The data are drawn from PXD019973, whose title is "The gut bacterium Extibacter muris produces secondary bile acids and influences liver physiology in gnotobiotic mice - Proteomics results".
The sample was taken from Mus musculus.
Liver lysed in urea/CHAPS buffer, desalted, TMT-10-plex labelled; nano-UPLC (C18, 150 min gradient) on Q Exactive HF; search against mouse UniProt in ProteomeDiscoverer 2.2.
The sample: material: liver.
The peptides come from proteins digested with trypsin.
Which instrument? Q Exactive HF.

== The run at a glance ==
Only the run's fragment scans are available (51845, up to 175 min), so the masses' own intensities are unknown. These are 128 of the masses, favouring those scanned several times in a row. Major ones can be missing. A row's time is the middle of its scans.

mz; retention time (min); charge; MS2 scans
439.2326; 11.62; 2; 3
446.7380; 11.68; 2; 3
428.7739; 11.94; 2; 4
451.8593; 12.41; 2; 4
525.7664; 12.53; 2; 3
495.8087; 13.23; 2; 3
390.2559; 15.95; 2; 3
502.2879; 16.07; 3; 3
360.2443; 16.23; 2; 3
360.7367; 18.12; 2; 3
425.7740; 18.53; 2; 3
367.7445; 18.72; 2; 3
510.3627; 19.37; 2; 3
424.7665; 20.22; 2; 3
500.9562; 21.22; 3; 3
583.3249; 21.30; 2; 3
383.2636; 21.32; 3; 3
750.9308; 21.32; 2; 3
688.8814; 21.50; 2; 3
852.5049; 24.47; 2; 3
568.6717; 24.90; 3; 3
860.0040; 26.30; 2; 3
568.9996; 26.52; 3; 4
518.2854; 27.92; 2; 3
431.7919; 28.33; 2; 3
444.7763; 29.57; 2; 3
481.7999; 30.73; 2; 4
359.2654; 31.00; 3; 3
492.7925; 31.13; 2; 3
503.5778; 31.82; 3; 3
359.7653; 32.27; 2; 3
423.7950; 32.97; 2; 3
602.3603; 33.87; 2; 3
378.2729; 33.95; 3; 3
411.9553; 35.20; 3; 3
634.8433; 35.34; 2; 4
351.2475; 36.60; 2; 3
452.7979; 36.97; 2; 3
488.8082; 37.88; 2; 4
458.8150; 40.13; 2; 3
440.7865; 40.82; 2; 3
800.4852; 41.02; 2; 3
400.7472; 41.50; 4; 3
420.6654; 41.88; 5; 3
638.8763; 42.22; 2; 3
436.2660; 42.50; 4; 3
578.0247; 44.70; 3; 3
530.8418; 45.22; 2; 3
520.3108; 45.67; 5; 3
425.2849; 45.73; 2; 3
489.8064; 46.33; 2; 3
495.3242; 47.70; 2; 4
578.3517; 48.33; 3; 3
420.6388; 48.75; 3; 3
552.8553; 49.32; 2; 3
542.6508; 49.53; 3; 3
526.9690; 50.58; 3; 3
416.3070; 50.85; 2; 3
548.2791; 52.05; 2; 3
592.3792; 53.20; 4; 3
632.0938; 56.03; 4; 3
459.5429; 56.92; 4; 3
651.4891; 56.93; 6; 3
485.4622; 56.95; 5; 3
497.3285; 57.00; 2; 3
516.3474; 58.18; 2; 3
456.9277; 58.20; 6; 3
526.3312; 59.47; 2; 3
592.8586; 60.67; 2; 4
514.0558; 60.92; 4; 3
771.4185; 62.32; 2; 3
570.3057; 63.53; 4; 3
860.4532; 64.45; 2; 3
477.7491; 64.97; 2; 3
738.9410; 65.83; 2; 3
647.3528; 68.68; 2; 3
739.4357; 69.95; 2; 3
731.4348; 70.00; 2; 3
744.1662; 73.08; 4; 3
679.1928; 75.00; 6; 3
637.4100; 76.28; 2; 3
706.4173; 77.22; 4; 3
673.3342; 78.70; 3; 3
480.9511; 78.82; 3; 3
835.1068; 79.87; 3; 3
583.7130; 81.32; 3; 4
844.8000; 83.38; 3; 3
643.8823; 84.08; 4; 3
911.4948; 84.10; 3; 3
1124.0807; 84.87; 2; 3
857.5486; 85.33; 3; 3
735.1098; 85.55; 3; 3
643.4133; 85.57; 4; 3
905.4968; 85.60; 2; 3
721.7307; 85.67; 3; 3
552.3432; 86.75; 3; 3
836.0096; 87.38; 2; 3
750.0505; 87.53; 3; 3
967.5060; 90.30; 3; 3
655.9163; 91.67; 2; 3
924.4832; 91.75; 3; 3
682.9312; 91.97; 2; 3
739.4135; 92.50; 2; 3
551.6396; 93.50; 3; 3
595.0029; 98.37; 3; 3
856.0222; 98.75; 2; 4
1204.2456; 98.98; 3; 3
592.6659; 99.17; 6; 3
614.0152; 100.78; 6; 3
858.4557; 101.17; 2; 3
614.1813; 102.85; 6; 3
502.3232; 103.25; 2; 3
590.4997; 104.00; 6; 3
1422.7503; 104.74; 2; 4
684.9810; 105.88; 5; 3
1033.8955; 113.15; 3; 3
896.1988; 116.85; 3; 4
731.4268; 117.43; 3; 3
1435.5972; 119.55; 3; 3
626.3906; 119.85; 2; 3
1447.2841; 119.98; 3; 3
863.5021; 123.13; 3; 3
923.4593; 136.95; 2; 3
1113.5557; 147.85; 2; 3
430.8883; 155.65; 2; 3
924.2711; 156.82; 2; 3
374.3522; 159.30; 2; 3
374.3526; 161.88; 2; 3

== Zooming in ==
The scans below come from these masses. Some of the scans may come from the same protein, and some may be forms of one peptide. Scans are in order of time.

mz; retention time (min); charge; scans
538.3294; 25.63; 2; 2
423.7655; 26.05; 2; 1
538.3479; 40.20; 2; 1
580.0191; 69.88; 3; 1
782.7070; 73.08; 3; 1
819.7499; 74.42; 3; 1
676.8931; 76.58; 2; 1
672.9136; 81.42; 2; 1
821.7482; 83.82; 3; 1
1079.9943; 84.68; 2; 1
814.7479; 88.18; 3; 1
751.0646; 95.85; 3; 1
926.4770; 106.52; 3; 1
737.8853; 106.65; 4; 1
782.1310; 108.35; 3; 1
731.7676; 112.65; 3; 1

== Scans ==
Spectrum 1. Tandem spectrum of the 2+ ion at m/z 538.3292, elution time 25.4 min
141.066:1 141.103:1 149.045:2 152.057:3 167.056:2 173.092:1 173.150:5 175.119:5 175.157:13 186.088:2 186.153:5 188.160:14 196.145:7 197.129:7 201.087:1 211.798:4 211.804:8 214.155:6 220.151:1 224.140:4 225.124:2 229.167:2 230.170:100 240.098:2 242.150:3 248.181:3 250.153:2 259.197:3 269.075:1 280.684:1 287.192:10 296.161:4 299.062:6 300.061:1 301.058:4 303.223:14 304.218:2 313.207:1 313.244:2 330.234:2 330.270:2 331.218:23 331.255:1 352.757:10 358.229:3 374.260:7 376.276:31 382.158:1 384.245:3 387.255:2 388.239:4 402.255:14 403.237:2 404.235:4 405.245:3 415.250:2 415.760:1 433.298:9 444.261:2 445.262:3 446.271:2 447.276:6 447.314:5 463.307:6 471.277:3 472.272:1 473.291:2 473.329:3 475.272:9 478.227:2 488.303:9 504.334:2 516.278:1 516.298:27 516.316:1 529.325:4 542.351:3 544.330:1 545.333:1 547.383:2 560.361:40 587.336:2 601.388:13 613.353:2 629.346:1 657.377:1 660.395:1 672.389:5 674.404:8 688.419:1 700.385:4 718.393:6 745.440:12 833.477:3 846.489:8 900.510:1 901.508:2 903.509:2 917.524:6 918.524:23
Assignments:
376.276,y1 +K[+229.1629]
447.314,y2 +A
504.334,y3 +G
601.388,y4 +P
688.419,y5 +S
745.440,y6 +G
331.218,b1 +[+229.1629]-T
388.239,b2 +G
475.272,b3 +S
629.346,b5 +PG
700.385,b6 +A
303.223,a1
447.276,a3
672.389,a6
529.325,precursor-H2O++
230.170,tag ion
Sequence: [+229.1629]-TGSPGAK[+229.1629], almost certain

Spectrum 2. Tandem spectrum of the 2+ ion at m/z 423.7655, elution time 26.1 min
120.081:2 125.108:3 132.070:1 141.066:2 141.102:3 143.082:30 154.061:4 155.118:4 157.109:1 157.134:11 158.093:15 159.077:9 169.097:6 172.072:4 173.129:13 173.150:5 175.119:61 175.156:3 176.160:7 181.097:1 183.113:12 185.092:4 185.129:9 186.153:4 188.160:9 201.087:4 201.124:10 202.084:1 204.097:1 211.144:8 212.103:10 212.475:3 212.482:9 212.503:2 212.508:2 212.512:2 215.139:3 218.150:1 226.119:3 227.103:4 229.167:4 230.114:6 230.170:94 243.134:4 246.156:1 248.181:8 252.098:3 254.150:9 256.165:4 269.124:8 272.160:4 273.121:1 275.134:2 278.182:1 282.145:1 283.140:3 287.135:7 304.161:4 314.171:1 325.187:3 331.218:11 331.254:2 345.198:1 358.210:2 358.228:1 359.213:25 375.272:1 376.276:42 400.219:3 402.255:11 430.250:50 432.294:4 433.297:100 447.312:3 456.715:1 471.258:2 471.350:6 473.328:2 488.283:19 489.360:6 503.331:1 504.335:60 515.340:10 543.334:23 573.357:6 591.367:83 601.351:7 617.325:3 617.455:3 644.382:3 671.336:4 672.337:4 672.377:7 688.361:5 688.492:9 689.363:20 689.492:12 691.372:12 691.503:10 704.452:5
Assignments:
376.276,y1 +K[+229.1629]
433.297,y2 +G
504.335,y3 +A
591.367,y4 +S
704.452,y5 +L
143.082,b2 +AA
256.165,b3 +L
471.258,b6 +SAG
573.357,y4-H2O
325.187,b4-H2O
254.150,int. ALS-H2O
272.160,int. ALS
230.170,tag ion
Sequence: AALSAGK[+229.1629], highly likely

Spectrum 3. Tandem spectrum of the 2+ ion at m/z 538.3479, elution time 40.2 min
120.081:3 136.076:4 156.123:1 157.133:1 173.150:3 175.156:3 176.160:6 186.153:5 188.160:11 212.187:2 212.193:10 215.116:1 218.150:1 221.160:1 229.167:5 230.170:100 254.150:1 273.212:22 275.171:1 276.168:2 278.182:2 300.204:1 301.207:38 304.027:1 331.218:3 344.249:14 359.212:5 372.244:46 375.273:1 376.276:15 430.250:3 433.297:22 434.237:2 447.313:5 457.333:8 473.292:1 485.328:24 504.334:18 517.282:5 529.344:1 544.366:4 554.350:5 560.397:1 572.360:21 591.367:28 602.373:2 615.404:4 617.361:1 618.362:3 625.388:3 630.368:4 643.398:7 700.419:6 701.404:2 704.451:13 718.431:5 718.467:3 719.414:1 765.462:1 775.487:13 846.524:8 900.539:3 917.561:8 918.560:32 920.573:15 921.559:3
Compared with scan 2, this peptide measures about 229.16 Da heavier. The peaks in common include that scan's y1, y2, y3, y4 and y5. Shifted by that mass: that scan's b2 to 372.244, b3 to 485.328, b6 to 700.419.
Assignments:
376.276,y1 +K[+229.1629]
433.297,y2 +G
504.334,y3 +A
591.367,y4 +S
704.451,y5 +L
775.487,y6 +A
301.207,b1 +[+229.1629]-A
372.244,b2 +A
485.328,b3 +L
572.360,b4 +S
643.398,b5 +A
700.419,b6 +G
554.350,b4-H2O
625.388,b5-H2O
273.212,a1
344.249,a2
457.333,a3
544.366,a4
615.404,a5
529.344,precursor-H2O++
230.170,tag ion
Sequence: [+229.1629]-AALSAGK[+229.1629], almost certain

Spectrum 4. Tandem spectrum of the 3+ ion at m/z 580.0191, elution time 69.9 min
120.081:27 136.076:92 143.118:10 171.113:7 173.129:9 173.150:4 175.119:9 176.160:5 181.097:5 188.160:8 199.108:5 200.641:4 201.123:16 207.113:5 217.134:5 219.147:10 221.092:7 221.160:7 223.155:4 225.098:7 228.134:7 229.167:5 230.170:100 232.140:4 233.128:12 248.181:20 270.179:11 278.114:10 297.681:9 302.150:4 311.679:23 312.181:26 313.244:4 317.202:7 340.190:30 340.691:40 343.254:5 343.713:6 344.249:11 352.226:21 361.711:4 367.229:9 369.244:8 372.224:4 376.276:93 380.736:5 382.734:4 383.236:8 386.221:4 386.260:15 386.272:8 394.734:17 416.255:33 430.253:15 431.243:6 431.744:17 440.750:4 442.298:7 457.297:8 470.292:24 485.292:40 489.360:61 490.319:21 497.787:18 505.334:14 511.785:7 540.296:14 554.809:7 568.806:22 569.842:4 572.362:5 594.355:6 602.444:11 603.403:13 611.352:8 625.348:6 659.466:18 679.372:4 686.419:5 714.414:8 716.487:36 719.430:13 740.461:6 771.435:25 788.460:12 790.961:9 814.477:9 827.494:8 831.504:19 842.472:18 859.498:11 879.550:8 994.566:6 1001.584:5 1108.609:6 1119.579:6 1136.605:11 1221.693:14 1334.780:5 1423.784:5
Assignments:
376.276,y1 +K[+229.1629]
489.360,y2 +L
602.444,y3 +L
659.466,y4 +G
716.487,y5 +G
879.550,y6 +Y
386.272,b1 +[+229.1629]-R
788.460,b5
394.734,b5++
859.498,b6 +A
430.253,b6++
511.785,b7++ +Y
540.296,b8++ +G
1136.605,b9 +G
568.806,b9++
625.348,b10++ +L
470.292,b2-NH3
714.414,b4-NH3
771.435,b5-NH3
386.221,b5-NH3++
842.472,b6-NH3
1119.579,b9-NH3
831.504,a6
1108.609,a9
228.134,int. GGL
278.114,int. YGG
302.150,int. PFG
120.081,imm(F)
136.076,imm(Y)
230.170,tag ion
Sequence: [+229.1629]-RTPFGAYGGLLK[+229.1629], almost certain

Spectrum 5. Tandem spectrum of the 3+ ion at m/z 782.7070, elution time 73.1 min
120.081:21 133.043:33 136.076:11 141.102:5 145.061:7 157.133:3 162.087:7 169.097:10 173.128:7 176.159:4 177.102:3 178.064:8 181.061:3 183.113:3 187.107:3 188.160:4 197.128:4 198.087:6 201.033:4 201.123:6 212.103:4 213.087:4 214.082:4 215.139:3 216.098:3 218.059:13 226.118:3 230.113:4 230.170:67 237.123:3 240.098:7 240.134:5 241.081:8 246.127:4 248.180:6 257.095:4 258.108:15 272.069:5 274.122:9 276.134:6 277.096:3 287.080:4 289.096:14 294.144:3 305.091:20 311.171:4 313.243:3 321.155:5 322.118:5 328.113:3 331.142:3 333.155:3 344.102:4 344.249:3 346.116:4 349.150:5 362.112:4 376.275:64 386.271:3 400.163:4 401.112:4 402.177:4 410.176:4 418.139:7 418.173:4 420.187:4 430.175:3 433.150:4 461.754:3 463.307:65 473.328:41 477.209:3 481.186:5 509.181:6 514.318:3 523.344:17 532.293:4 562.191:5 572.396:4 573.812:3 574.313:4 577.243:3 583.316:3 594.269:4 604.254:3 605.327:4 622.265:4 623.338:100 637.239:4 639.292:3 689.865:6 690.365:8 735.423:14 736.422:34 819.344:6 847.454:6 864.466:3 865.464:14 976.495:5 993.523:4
Assignments:
376.275,y1 +K[+229.1629]
463.307,y2 +S
623.338,y3 +C[+57.0215]
736.422,y4 +I
865.464,y5 +E
993.523,y6 +Q
274.122,b2 +LC[+57.0215]
331.142,b3 +G
418.173,b4 +S
622.265,b6 +GF
605.327,y3-H2O
847.454,y5-H2O
976.495,y6-NH3
400.163,b4-H2O
604.254,b6-H2O
819.344,b8-H2O
246.127,a2
594.269,a6
287.080,int. C[+57.0215]GS-H2O
305.091,int. C[+57.0215]GS
333.155,int. GFQ
346.116,int. GC[+57.0215]Q
349.150,int. GSGF
362.112,int. C[+57.0215]GSG
418.139,int. C[+57.0215]QE
420.187,int. SGFQ
433.150,int. SGC[+57.0215]Q
120.081,imm(F)
133.043,imm(C(cam))
230.170,tag ion
Sequence: LC[+57.0215]GSGFQSIVSGC[+57.0215]QEIC[+57.0215]SK[+229.1629], almost certain

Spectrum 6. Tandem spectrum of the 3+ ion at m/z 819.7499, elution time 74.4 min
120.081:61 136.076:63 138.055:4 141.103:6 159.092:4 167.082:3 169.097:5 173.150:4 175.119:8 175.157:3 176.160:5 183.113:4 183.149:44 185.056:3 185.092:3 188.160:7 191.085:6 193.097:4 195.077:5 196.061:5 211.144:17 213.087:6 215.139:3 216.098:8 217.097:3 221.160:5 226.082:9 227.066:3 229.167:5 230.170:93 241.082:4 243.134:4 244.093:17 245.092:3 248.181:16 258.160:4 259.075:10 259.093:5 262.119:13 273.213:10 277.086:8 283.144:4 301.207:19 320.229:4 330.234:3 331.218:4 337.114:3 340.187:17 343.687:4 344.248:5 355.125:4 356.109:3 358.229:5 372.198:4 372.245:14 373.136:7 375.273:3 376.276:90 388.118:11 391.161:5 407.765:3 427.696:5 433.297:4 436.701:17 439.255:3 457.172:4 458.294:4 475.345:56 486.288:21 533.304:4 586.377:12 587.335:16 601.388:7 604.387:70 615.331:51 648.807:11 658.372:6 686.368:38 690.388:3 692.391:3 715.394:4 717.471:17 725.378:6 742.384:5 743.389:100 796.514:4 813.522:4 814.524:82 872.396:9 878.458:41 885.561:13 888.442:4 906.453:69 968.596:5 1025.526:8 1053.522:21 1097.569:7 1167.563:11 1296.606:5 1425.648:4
Assignments:
376.276,y1 +K[+229.1629]
475.345,y2 +V
604.387,y3 +E
717.471,y4 +I
814.524,y5 +P
407.765,y5++
885.561,y6 +A
301.207,b1 +[+229.1629]-A
372.245,b2 +A
486.288,b3 +N
615.331,b4 +E
686.368,b5 +A
743.389,b6 +G
906.453,b7 +Y
1053.522,b8 +F
1167.563,b9 +N
1296.606,b10 +E
1425.648,b11 +E
586.377,y3-H2O
796.514,y5-H2O
968.596,y7-CH4SO
725.378,b6-H2O
888.442,b7-H2O
273.213,a1
344.248,a2
458.294,a3
587.335,a4
658.372,a5
715.394,a6
878.458,a7
1025.526,a8
141.103,int. AP-CO
169.097,int. AP
183.149,int. PI-CO
211.144,int. PI
215.139,int. IE-CO
216.098,int. NE-CO
226.082,int. NE-H2O
241.082,int. EE-H2O
243.134,int. IE
244.093,int. NE
259.075,int. EM[+15.9949]-H2O
259.093,int. EE
262.119,int. FN
277.086,int. EM[+15.9949]
340.187,int. PIE
355.125,int. NEE-H2O
373.136,int. NEE
391.161,int. FNE
439.255,int. PIEV
120.081,imm(F)
136.076,imm(Y)
230.170,tag ion
Sequence: [+229.1629]-AANEAGYFNEEM[+15.9949]APIEVK[+229.1629], almost certain

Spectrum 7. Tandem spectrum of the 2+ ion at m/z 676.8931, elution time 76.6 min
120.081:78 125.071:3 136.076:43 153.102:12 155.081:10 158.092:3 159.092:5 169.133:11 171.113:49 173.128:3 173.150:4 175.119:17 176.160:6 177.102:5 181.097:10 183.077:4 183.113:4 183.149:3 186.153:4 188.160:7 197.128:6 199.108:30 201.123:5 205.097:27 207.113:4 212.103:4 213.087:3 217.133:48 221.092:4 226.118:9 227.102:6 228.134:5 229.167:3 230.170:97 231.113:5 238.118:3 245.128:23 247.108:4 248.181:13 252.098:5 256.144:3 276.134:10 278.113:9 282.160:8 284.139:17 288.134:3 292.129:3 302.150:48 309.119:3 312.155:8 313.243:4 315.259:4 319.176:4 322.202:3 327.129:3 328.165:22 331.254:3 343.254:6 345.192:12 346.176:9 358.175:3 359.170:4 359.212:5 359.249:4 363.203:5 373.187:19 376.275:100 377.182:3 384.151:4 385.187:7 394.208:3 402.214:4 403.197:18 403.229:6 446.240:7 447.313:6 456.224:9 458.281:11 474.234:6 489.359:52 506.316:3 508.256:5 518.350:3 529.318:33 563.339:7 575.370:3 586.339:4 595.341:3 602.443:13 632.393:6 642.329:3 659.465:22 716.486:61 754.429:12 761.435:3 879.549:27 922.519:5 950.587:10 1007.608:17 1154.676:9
Relative to scan 4, this peptide measures about 385.26 Da lighter. Shared peaks include scan 4's y1, y2, y3, y4, y5 and y6. Shifted by that mass: that scan's b5 to 403.197 (b4 here), b6 to 474.234 (b5 here).
Assignments:
376.275,y1 +K[+229.1629]
489.359,y2 +L
602.443,y3 +L
659.465,y4 +G
716.486,y5 +G
879.549,y6 +Y
950.587,y7 +A
1007.608,y8 +G
1154.676,y9 +F
199.108,b2 +TP
346.176,b3 +F
403.197,b4 +G
474.234,b5 +A
359.249,y1-NH3
181.097,b2-H2O
328.165,b3-H2O
385.187,b4-H2O
456.224,b5-H2O
171.113,a2
446.240,a5
177.102,int. FG-CO
205.097,int. FG
217.133,int. PF-CO
221.092,int. YG
228.134,int. GGL
245.128,int. PF
276.134,int. FGA
278.113,int. YGG
292.129,int. GAY
302.150,int. PFG
373.187,int. PFGA
120.081,imm(F)
136.076,imm(Y)
230.170,tag ion
Sequence: TPFGAYGGLLK[+229.1629], almost certain

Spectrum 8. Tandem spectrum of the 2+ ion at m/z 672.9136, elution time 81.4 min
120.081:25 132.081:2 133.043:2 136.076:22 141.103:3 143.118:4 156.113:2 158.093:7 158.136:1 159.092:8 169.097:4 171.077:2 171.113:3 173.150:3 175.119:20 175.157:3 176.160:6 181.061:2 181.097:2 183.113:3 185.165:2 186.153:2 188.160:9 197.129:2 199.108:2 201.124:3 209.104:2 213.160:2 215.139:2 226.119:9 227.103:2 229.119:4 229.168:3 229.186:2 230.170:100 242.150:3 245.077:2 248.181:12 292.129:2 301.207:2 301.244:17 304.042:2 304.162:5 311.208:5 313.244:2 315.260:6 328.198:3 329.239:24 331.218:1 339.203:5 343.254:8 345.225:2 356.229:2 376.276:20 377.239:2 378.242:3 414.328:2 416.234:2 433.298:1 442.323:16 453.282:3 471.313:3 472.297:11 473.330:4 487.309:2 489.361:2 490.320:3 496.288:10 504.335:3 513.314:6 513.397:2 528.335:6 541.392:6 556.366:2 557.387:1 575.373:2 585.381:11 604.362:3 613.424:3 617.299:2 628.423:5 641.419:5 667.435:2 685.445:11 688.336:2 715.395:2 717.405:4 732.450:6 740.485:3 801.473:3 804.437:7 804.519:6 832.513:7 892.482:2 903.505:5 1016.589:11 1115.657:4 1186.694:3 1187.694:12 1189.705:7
Assignments:
175.119,y1 +R
345.225,y3 +GL
513.314,y5 +PA
717.405,y7 +GF
804.437,y8 +S
903.505,y9 +V
1016.589,y10 +L
329.239,b1 +[+229.1629]-V
442.323,b2 +L
541.392,b3 +V
628.423,b4 +S
685.445,b5 +G
832.513,b6 +F
158.093,y1-NH3
328.198,y3-NH3
496.288,y5-NH3
667.435,b5-H2O
301.244,a1
414.328,a2
513.397,a3
804.519,a6
226.119,int. PAG
242.150,int. AGL
292.129,int. SGF
339.203,int. PAGL
120.081,imm(F)
230.170,tag ion
Sequence: [+229.1629]-VLVSGFPAGLR, almost certain

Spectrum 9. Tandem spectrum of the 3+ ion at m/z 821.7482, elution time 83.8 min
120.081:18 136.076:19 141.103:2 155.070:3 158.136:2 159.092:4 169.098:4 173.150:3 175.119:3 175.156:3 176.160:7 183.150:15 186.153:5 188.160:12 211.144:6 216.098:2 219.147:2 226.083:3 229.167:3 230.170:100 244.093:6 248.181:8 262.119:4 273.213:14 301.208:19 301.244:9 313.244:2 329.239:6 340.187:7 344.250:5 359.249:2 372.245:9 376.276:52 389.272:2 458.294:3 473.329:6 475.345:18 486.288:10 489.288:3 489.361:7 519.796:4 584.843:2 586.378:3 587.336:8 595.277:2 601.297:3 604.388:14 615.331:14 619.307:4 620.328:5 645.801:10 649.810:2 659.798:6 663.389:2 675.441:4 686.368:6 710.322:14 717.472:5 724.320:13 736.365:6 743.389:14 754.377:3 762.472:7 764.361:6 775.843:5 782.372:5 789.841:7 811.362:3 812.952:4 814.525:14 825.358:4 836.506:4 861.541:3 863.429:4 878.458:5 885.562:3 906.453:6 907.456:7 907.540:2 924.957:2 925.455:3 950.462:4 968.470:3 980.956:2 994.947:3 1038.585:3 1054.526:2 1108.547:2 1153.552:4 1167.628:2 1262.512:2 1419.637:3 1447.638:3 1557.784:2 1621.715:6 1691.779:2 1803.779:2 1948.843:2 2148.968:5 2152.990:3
Assignments: none made
Sequence: unidentified

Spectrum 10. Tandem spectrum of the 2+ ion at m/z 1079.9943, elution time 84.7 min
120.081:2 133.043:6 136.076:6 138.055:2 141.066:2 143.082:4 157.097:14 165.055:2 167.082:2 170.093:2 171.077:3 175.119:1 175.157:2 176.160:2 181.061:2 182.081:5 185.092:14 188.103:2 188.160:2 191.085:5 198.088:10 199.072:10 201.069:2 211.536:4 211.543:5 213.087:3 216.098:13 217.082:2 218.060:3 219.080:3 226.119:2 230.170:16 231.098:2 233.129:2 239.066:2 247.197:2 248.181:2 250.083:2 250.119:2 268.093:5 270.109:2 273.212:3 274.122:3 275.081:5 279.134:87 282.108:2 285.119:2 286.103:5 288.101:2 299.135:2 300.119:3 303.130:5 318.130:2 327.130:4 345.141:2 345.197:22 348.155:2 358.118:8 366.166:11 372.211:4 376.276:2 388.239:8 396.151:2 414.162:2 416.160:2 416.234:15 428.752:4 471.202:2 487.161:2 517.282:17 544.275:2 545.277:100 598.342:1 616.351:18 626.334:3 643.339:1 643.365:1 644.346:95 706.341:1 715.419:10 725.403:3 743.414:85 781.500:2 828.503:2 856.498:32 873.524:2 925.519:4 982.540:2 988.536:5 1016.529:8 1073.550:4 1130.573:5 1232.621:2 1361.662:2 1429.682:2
Assignments:
182.081,y1 +Y
279.134,y2 +P
366.166,y3 +S
345.197,b1 +[+229.1629]-D
416.234,b2 +A
545.277,b3 +E
644.346,b4 +V
743.414,b5 +V
856.498,b6 +L
1016.529,b7 +C[+57.0215]
1073.550,b8 +G
1130.573,b9 +G
348.155,y3-H2O
626.334,b4-H2O
725.403,b5-H2O
1429.682,b12-H2O
388.239,a2
517.282,a3
616.351,a4
715.419,a5
828.503,a6
988.536,a7
157.097,int. SP-CO
167.082,int. SP-H2O
185.092,int. SP
188.103,int. SQ-CO
191.085,int. SM-CO
198.088,int. SQ-H2O
199.072,int. ES-H2O
201.069,int. SM-H2O
213.087,int. TE-H2O
216.098,int. SQ
217.082,int. ES
218.060,int. C[+57.0215]G
219.080,int. SM
231.098,int. TE
274.122,int. LC[+57.0215]
275.081,int. C[+57.0215]GG
285.119,int. SQS-H2O
300.119,int. TES-H2O
303.130,int. SQS
318.130,int. TES
345.141,int. GGTE
133.043,imm(C(cam))
136.076,imm(Y)
230.170,tag ion
Sequence: [+229.1629]-DAEVVLC[+57.0215]GGTESMSQSPY, almost certain

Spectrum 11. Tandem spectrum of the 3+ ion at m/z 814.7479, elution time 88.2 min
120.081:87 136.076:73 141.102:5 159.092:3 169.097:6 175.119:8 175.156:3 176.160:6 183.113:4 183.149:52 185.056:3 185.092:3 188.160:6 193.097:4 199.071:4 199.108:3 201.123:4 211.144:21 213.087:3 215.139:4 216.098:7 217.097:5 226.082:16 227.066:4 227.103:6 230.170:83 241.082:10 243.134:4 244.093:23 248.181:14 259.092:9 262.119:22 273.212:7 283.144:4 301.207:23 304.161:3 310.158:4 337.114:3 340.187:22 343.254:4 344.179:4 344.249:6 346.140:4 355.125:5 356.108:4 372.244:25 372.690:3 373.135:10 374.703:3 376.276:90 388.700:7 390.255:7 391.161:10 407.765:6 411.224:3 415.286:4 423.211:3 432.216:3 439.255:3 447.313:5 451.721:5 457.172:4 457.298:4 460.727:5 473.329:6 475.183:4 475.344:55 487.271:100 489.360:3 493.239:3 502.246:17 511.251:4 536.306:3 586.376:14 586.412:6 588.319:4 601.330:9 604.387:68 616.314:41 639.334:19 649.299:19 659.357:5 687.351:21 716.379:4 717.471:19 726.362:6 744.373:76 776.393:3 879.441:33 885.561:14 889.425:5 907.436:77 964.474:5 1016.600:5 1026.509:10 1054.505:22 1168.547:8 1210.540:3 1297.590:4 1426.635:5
Against scan 6, this peptide measures about 15.01 Da lighter. Recurring here: scan 6's b1, b2, y1, y2, y3, y4, y5++ and y6.
Assignments:
376.276,y1 +K[+229.1629]
475.344,y2 +V
604.387,y3 +E
717.471,y4 +I
407.765,y5++ +P
885.561,y6 +A
1016.600,y7 +M
301.207,b1 +[+229.1629]-A
372.244,b2 +A
487.271,b3 +N[+0.9840]
616.314,b4 +E
687.351,b5 +A
744.373,b6 +G
907.436,b7 +Y
1054.505,b8 +F
1168.547,b9 +N
1297.590,b10 +E
1426.635,b11 +E
586.376,y3-H2O
726.362,b6-H2O
889.425,b7-H2O
273.212,a1
344.249,a2
588.319,a4
659.357,a5
716.379,a6
879.441,a7
1026.509,a8
141.102,int. AP-CO
169.097,int. AP
183.149,int. PI-CO
211.144,int. PI
215.139,int. IE-CO
216.098,int. NE-CO
226.082,int. NE-H2O
241.082,int. EE-H2O
243.134,int. IE
244.093,int. NE
259.092,int. EE
262.119,int. FN
340.187,int. PIE
355.125,int. NEE-H2O
373.135,int. NEE
391.161,int. FNE
411.224,int. APIE
439.255,int. PIEV
120.081,imm(F)
136.076,imm(Y)
230.170,tag ion
Sequence: [+229.1629]-AAN[+0.9840]EAGYFNEEMAPIEVK[+229.1629], almost certain

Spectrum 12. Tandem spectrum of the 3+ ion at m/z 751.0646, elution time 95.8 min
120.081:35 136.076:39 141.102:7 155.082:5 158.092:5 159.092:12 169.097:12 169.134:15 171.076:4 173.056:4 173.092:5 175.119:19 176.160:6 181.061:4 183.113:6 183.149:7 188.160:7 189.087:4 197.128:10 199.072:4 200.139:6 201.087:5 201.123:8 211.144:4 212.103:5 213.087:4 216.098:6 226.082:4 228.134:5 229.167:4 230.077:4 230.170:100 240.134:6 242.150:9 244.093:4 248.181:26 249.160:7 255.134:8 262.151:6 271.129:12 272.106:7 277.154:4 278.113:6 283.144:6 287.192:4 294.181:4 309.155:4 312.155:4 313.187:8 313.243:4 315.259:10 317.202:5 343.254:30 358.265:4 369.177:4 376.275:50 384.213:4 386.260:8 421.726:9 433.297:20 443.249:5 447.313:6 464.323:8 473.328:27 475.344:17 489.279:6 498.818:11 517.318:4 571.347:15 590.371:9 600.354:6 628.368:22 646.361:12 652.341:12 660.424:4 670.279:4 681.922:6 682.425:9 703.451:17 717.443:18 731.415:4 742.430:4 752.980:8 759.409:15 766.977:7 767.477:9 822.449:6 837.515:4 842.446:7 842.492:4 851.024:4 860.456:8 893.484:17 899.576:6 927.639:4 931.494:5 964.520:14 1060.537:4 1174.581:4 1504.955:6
Assignments:
175.119,y1 +R
262.151,y2 +S
489.279,y4 +NI
652.341,y5 +Y
822.449,y6 +K[+42.0106]
893.484,y7 +A
964.520,y8 +A
343.254,b1 +[+229.1629]-L
571.347,b3 +PM
628.368,b4 +G
759.409,b5 +M
860.456,b6 +T
931.494,b7 +A
1060.537,b8 +E
1174.581,b9 +N
158.092,y1-NH3
842.446,b6-H2O
315.259,a1
731.415,a5
313.187,int. AAK[+42.0106]
136.076,imm(Y)
230.170,tag ion
Sequence: [+229.1629]-LPMGMTAENLAAK[+42.0106]YNISR, highly likely

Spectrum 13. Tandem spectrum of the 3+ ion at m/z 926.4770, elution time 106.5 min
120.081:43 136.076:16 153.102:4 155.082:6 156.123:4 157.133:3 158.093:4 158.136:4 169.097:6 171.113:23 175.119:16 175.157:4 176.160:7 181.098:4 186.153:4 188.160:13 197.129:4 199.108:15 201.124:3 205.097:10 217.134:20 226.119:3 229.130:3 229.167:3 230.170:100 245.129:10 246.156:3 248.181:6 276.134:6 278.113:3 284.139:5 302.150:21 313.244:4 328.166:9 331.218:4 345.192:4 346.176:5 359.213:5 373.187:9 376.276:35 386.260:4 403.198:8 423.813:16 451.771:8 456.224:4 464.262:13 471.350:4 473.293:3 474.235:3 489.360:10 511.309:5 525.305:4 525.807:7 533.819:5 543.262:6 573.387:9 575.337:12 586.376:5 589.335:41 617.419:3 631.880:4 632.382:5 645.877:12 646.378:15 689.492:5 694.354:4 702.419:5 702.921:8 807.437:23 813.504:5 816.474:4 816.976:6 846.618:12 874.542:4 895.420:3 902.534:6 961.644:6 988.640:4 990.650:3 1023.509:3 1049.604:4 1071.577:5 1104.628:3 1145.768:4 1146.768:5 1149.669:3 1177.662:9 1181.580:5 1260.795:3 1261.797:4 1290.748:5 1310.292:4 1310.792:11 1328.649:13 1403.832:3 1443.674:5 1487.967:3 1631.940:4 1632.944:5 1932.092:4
Against scan 7, this peptide measures about 1424.64 Da heavier. The peaks in common include that scan's b2, b3, b4 and b5.
Assignments:
175.119,y1 +R
246.156,y2 +A
464.262,y4 +FA
694.354,y6 +TE
807.437,y7 +L
1023.509,y9 +TD
1181.580,y11 +SA
1328.649,y12 +F
1443.674,y13 +D
199.108,b2 +TP
346.176,b3 +F
403.198,b4 +G
474.235,b5 +A
158.093,y1-NH3
229.130,y2-NH3
181.098,b2-H2O
328.166,b3-H2O
456.224,b5-H2O
171.113,a2
276.134,int. FGA
278.113,int. YGG
302.150,int. PFG
373.187,int. PFGA
586.376,int. LK[+229.1629]D
120.081,imm(F)
136.076,imm(Y)
230.170,tag ion
Sequence: TPFGAYGGLLK[+229.1629]DFSATDLTEFAAR, highly likely

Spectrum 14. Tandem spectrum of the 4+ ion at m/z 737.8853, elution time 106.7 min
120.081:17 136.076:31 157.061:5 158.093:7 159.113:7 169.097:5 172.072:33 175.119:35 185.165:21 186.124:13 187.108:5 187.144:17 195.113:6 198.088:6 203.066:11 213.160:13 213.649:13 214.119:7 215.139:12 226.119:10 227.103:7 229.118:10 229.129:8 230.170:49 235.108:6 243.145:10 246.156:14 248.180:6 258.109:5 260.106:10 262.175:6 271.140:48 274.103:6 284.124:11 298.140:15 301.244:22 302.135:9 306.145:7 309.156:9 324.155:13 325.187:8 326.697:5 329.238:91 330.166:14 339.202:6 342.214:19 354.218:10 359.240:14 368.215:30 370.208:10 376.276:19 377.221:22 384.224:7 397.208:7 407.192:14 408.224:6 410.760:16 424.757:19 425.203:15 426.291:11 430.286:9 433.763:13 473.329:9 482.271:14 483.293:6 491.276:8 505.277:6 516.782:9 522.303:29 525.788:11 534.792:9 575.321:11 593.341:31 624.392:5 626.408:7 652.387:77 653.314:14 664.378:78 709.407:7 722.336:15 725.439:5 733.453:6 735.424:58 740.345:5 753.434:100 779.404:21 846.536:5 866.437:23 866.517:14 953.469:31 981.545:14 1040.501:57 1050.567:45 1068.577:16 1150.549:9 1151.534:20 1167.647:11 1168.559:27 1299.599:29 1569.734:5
Assignments:
175.119,y1 +R
246.156,y2 +A
359.240,y3 +L
522.303,y4 +Y
593.341,y5 +A
664.378,y6 +A
779.404,y7 +D
866.437,y8 +S
953.469,y9 +S
1040.501,y10 +S
1168.559,y11 +Q
1299.599,y12 +M
1569.734,y15 +GNV
329.238,b1 +[+229.1629]-V
426.291,b2 +P
652.387,b4 +PE
753.434,b5 +T
866.517,b6 +I
981.545,b7 +D
1068.577,b8 +S
1167.647,b9 +V
158.093,y1-NH3
229.129,y2-NH3
342.214,y3-NH3
505.277,y4-NH3
1150.549,y11-H2O
1151.534,y11-NH3
735.424,b5-H2O
1050.567,b8-H2O
301.244,a1
624.392,a4
725.439,a5
159.113,int. SV-CO
169.097,int. SV-H2O
172.072,int. GN
185.165,int. VI-CO
186.124,int. NV-CO
187.108,int. SV
187.144,int. TI-CO
195.113,int. PP
203.066,int. DS
213.160,int. VI
214.119,int. NV
215.139,int. TI
227.103,int. PE
229.118,int. ID
235.108,int. AY
258.109,int. DAA
260.106,int. MQ
271.140,int. VGN
274.103,int. SDA
284.124,int. DSV-H2O
302.135,int. DSV
306.145,int. AAY
324.155,int. PPE
330.166,int. TID
370.208,int. VGNV
384.224,int. IVGN
425.203,int. PPET
653.314,int. PPETID
136.076,imm(Y)
230.170,tag ion
Sequence: [+229.1629]-VPPETIDSVIVGNVMQSSSDAAYLAR, almost certain

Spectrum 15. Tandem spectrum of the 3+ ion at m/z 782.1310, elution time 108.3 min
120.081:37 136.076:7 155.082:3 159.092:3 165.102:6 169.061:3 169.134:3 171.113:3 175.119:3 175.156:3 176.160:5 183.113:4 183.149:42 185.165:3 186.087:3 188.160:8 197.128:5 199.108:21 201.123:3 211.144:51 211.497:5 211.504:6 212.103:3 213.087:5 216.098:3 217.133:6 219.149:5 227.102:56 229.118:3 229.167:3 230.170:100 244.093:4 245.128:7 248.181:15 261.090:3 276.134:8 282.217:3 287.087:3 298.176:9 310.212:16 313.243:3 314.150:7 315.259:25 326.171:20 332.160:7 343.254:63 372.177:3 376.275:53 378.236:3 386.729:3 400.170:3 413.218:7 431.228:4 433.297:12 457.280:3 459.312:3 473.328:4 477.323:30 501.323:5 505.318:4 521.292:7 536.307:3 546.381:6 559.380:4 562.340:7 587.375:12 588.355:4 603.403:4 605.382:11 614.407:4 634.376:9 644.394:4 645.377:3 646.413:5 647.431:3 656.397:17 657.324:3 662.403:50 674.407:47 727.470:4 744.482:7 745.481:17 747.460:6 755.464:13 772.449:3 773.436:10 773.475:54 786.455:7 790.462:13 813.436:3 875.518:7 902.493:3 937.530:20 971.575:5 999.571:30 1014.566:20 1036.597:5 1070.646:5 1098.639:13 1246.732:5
Assignments:
376.275,y1 +K[+229.1629]
477.323,y2 +T
605.382,y3 +Q
662.403,y4 +G
790.462,y5 +Q
937.530,y6 +F
1036.597,y7 +V
1246.732,y9 +PL
786.455,y12++ +PEV
343.254,b1 +[+229.1629]-I
587.375,b3 +PF
674.407,b4 +S
773.475,b5 +V
999.571,b7 +PE
1098.639,b8 +V
459.312,y2-H2O
588.355,y3-NH3
644.394,y4-H2O
645.377,y4-NH3
772.449,y5-H2O
773.436,y5-NH3
386.729,y5-H2O++
656.397,b4-H2O
755.464,b5-H2O
315.259,a1
559.380,a3
646.413,a4
745.481,a5
971.575,a7
1070.646,a8
169.134,int. VP-CO
183.149,int. PL-CO
186.087,int. QG
197.128,int. VP
199.108,int. PE-CO
201.123,int. EV-CO
211.144,int. PL
217.133,int. PF-CO
227.102,int. PE
229.118,int. EV
245.128,int. PF
276.134,int. FQ
310.212,int. VPL
314.150,int. PFS-H2O
326.171,int. VPE
332.160,int. PFS
431.228,int. PFSV
457.280,int. PLVF
536.307,int. PEVPL
657.324,int. PFSVPE
120.081,imm(F)
230.170,tag ion
Sequence: [+229.1629]-IPFSVPEVPLVFQGQTK[+229.1629], almost certain

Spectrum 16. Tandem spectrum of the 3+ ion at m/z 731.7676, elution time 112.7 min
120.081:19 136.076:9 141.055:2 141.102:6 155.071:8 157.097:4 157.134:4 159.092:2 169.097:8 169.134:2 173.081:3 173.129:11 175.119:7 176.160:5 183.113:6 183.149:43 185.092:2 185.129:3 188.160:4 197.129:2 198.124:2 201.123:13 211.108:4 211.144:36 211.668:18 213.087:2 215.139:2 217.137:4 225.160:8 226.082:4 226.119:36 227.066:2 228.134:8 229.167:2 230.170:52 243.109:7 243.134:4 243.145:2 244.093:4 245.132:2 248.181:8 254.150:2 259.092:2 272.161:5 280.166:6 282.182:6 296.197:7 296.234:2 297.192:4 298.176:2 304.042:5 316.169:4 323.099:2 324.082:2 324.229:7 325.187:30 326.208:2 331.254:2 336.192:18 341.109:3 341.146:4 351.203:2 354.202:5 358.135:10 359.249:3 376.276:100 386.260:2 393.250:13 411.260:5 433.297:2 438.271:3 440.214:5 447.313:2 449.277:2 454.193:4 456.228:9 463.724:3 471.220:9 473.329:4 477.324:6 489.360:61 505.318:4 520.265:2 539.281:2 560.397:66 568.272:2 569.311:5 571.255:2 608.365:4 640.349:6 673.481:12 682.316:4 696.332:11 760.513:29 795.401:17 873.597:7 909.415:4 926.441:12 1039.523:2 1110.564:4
Assignments:
376.276,y1 +K[+229.1629]
489.360,y2 +L
560.397,y3 +A
673.481,y4 +I
760.513,y5 +S
873.597,y6 +I
228.134,b2 +IN
471.220,b4 +QD
568.272,b5 +P
696.332,b6 +Q
795.401,b7 +V
926.441,b8 +M
1039.523,b9 +L
1110.564,b10 +A
359.249,y1-NH3
211.108,b2-NH3
454.193,b4-NH3
909.415,b8-NH3
254.150,int. SIA-H2O
272.161,int. SIA
282.182,int. LAP
316.169,int. MLA
324.229,int. PLI
325.187,int. PQV
341.146,int. QDP
358.135,int. NQD
411.260,int. PLIS
440.214,int. DPQV
456.228,int. PQVM
569.311,int. PQVML
640.349,int. PQVMLA
230.170,tag ion
Sequence: INQDPQVMLAPLISIALK[+229.1629], almost certain

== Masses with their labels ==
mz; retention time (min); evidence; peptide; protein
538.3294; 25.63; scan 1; [+229.1629]-TGSPGAK[+229.1629]; Ifi35
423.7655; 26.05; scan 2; AALSAGK[+229.1629]; Acaa2 (or a close relative)
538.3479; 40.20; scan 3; [+229.1629]-AALSAGK[+229.1629]; Acaa2 (or a close relative)
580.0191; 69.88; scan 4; [+229.1629]-RTPFGAYGGLLK[+229.1629]; Acaa2
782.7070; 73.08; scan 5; LC[+57.0215]GSGFQSIVSGC[+57.0215]QEIC[+57.0215]SK[+229.1629]; Acaa2
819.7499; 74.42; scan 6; [+229.1629]-AANEAGYFNEEM[+15.9949]APIEVK[+229.1629]; Acaa2
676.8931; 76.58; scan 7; TPFGAYGGLLK[+229.1629]; Acaa2
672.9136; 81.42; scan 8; [+229.1629]-VLVSGFPAGLR; Ifi35
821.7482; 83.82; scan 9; not assigned; -
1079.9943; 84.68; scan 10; [+229.1629]-DAEVVLC[+57.0215]GGTESMSQSPY; Acaa2
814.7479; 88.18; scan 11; [+229.1629]-AAN[+0.9840]EAGYFNEEMAPIEVK[+229.1629]; Acaa2
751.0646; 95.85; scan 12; [+229.1629]-LPMGMTAENLAAK[+42.0106]YNISR; Acaa2
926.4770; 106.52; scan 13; TPFGAYGGLLK[+229.1629]DFSATDLTEFAAR; Acaa2
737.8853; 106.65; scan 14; [+229.1629]-VPPETIDSVIVGNVMQSSSDAAYLAR; Acaa2
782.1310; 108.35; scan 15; [+229.1629]-IPFSVPEVPLVFQGQTK[+229.1629]; Ifi35
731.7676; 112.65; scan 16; INQDPQVMLAPLISIALK[+229.1629]; Pgm1

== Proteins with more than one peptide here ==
- Scans 1, 8 and 15: 3 peptides of Interferon-induced 35 kDa protein homolog (Ifi35, Q9D8C4). These scans cover residues 34-57 and 135-145 of its 286 residues.
- Scans 2, 3, 4, 5, 6, 7, 10, 11, 12, 13 and 14: 9 peptides of 3-ketoacyl-CoA thiolase, mitochondrial (Acaa2, Q8BWT1). These scans cover residues 14-71, 91-127, 159-176 and 192-209 of its 397 residues. 1 of the peptides could also come from a close relative.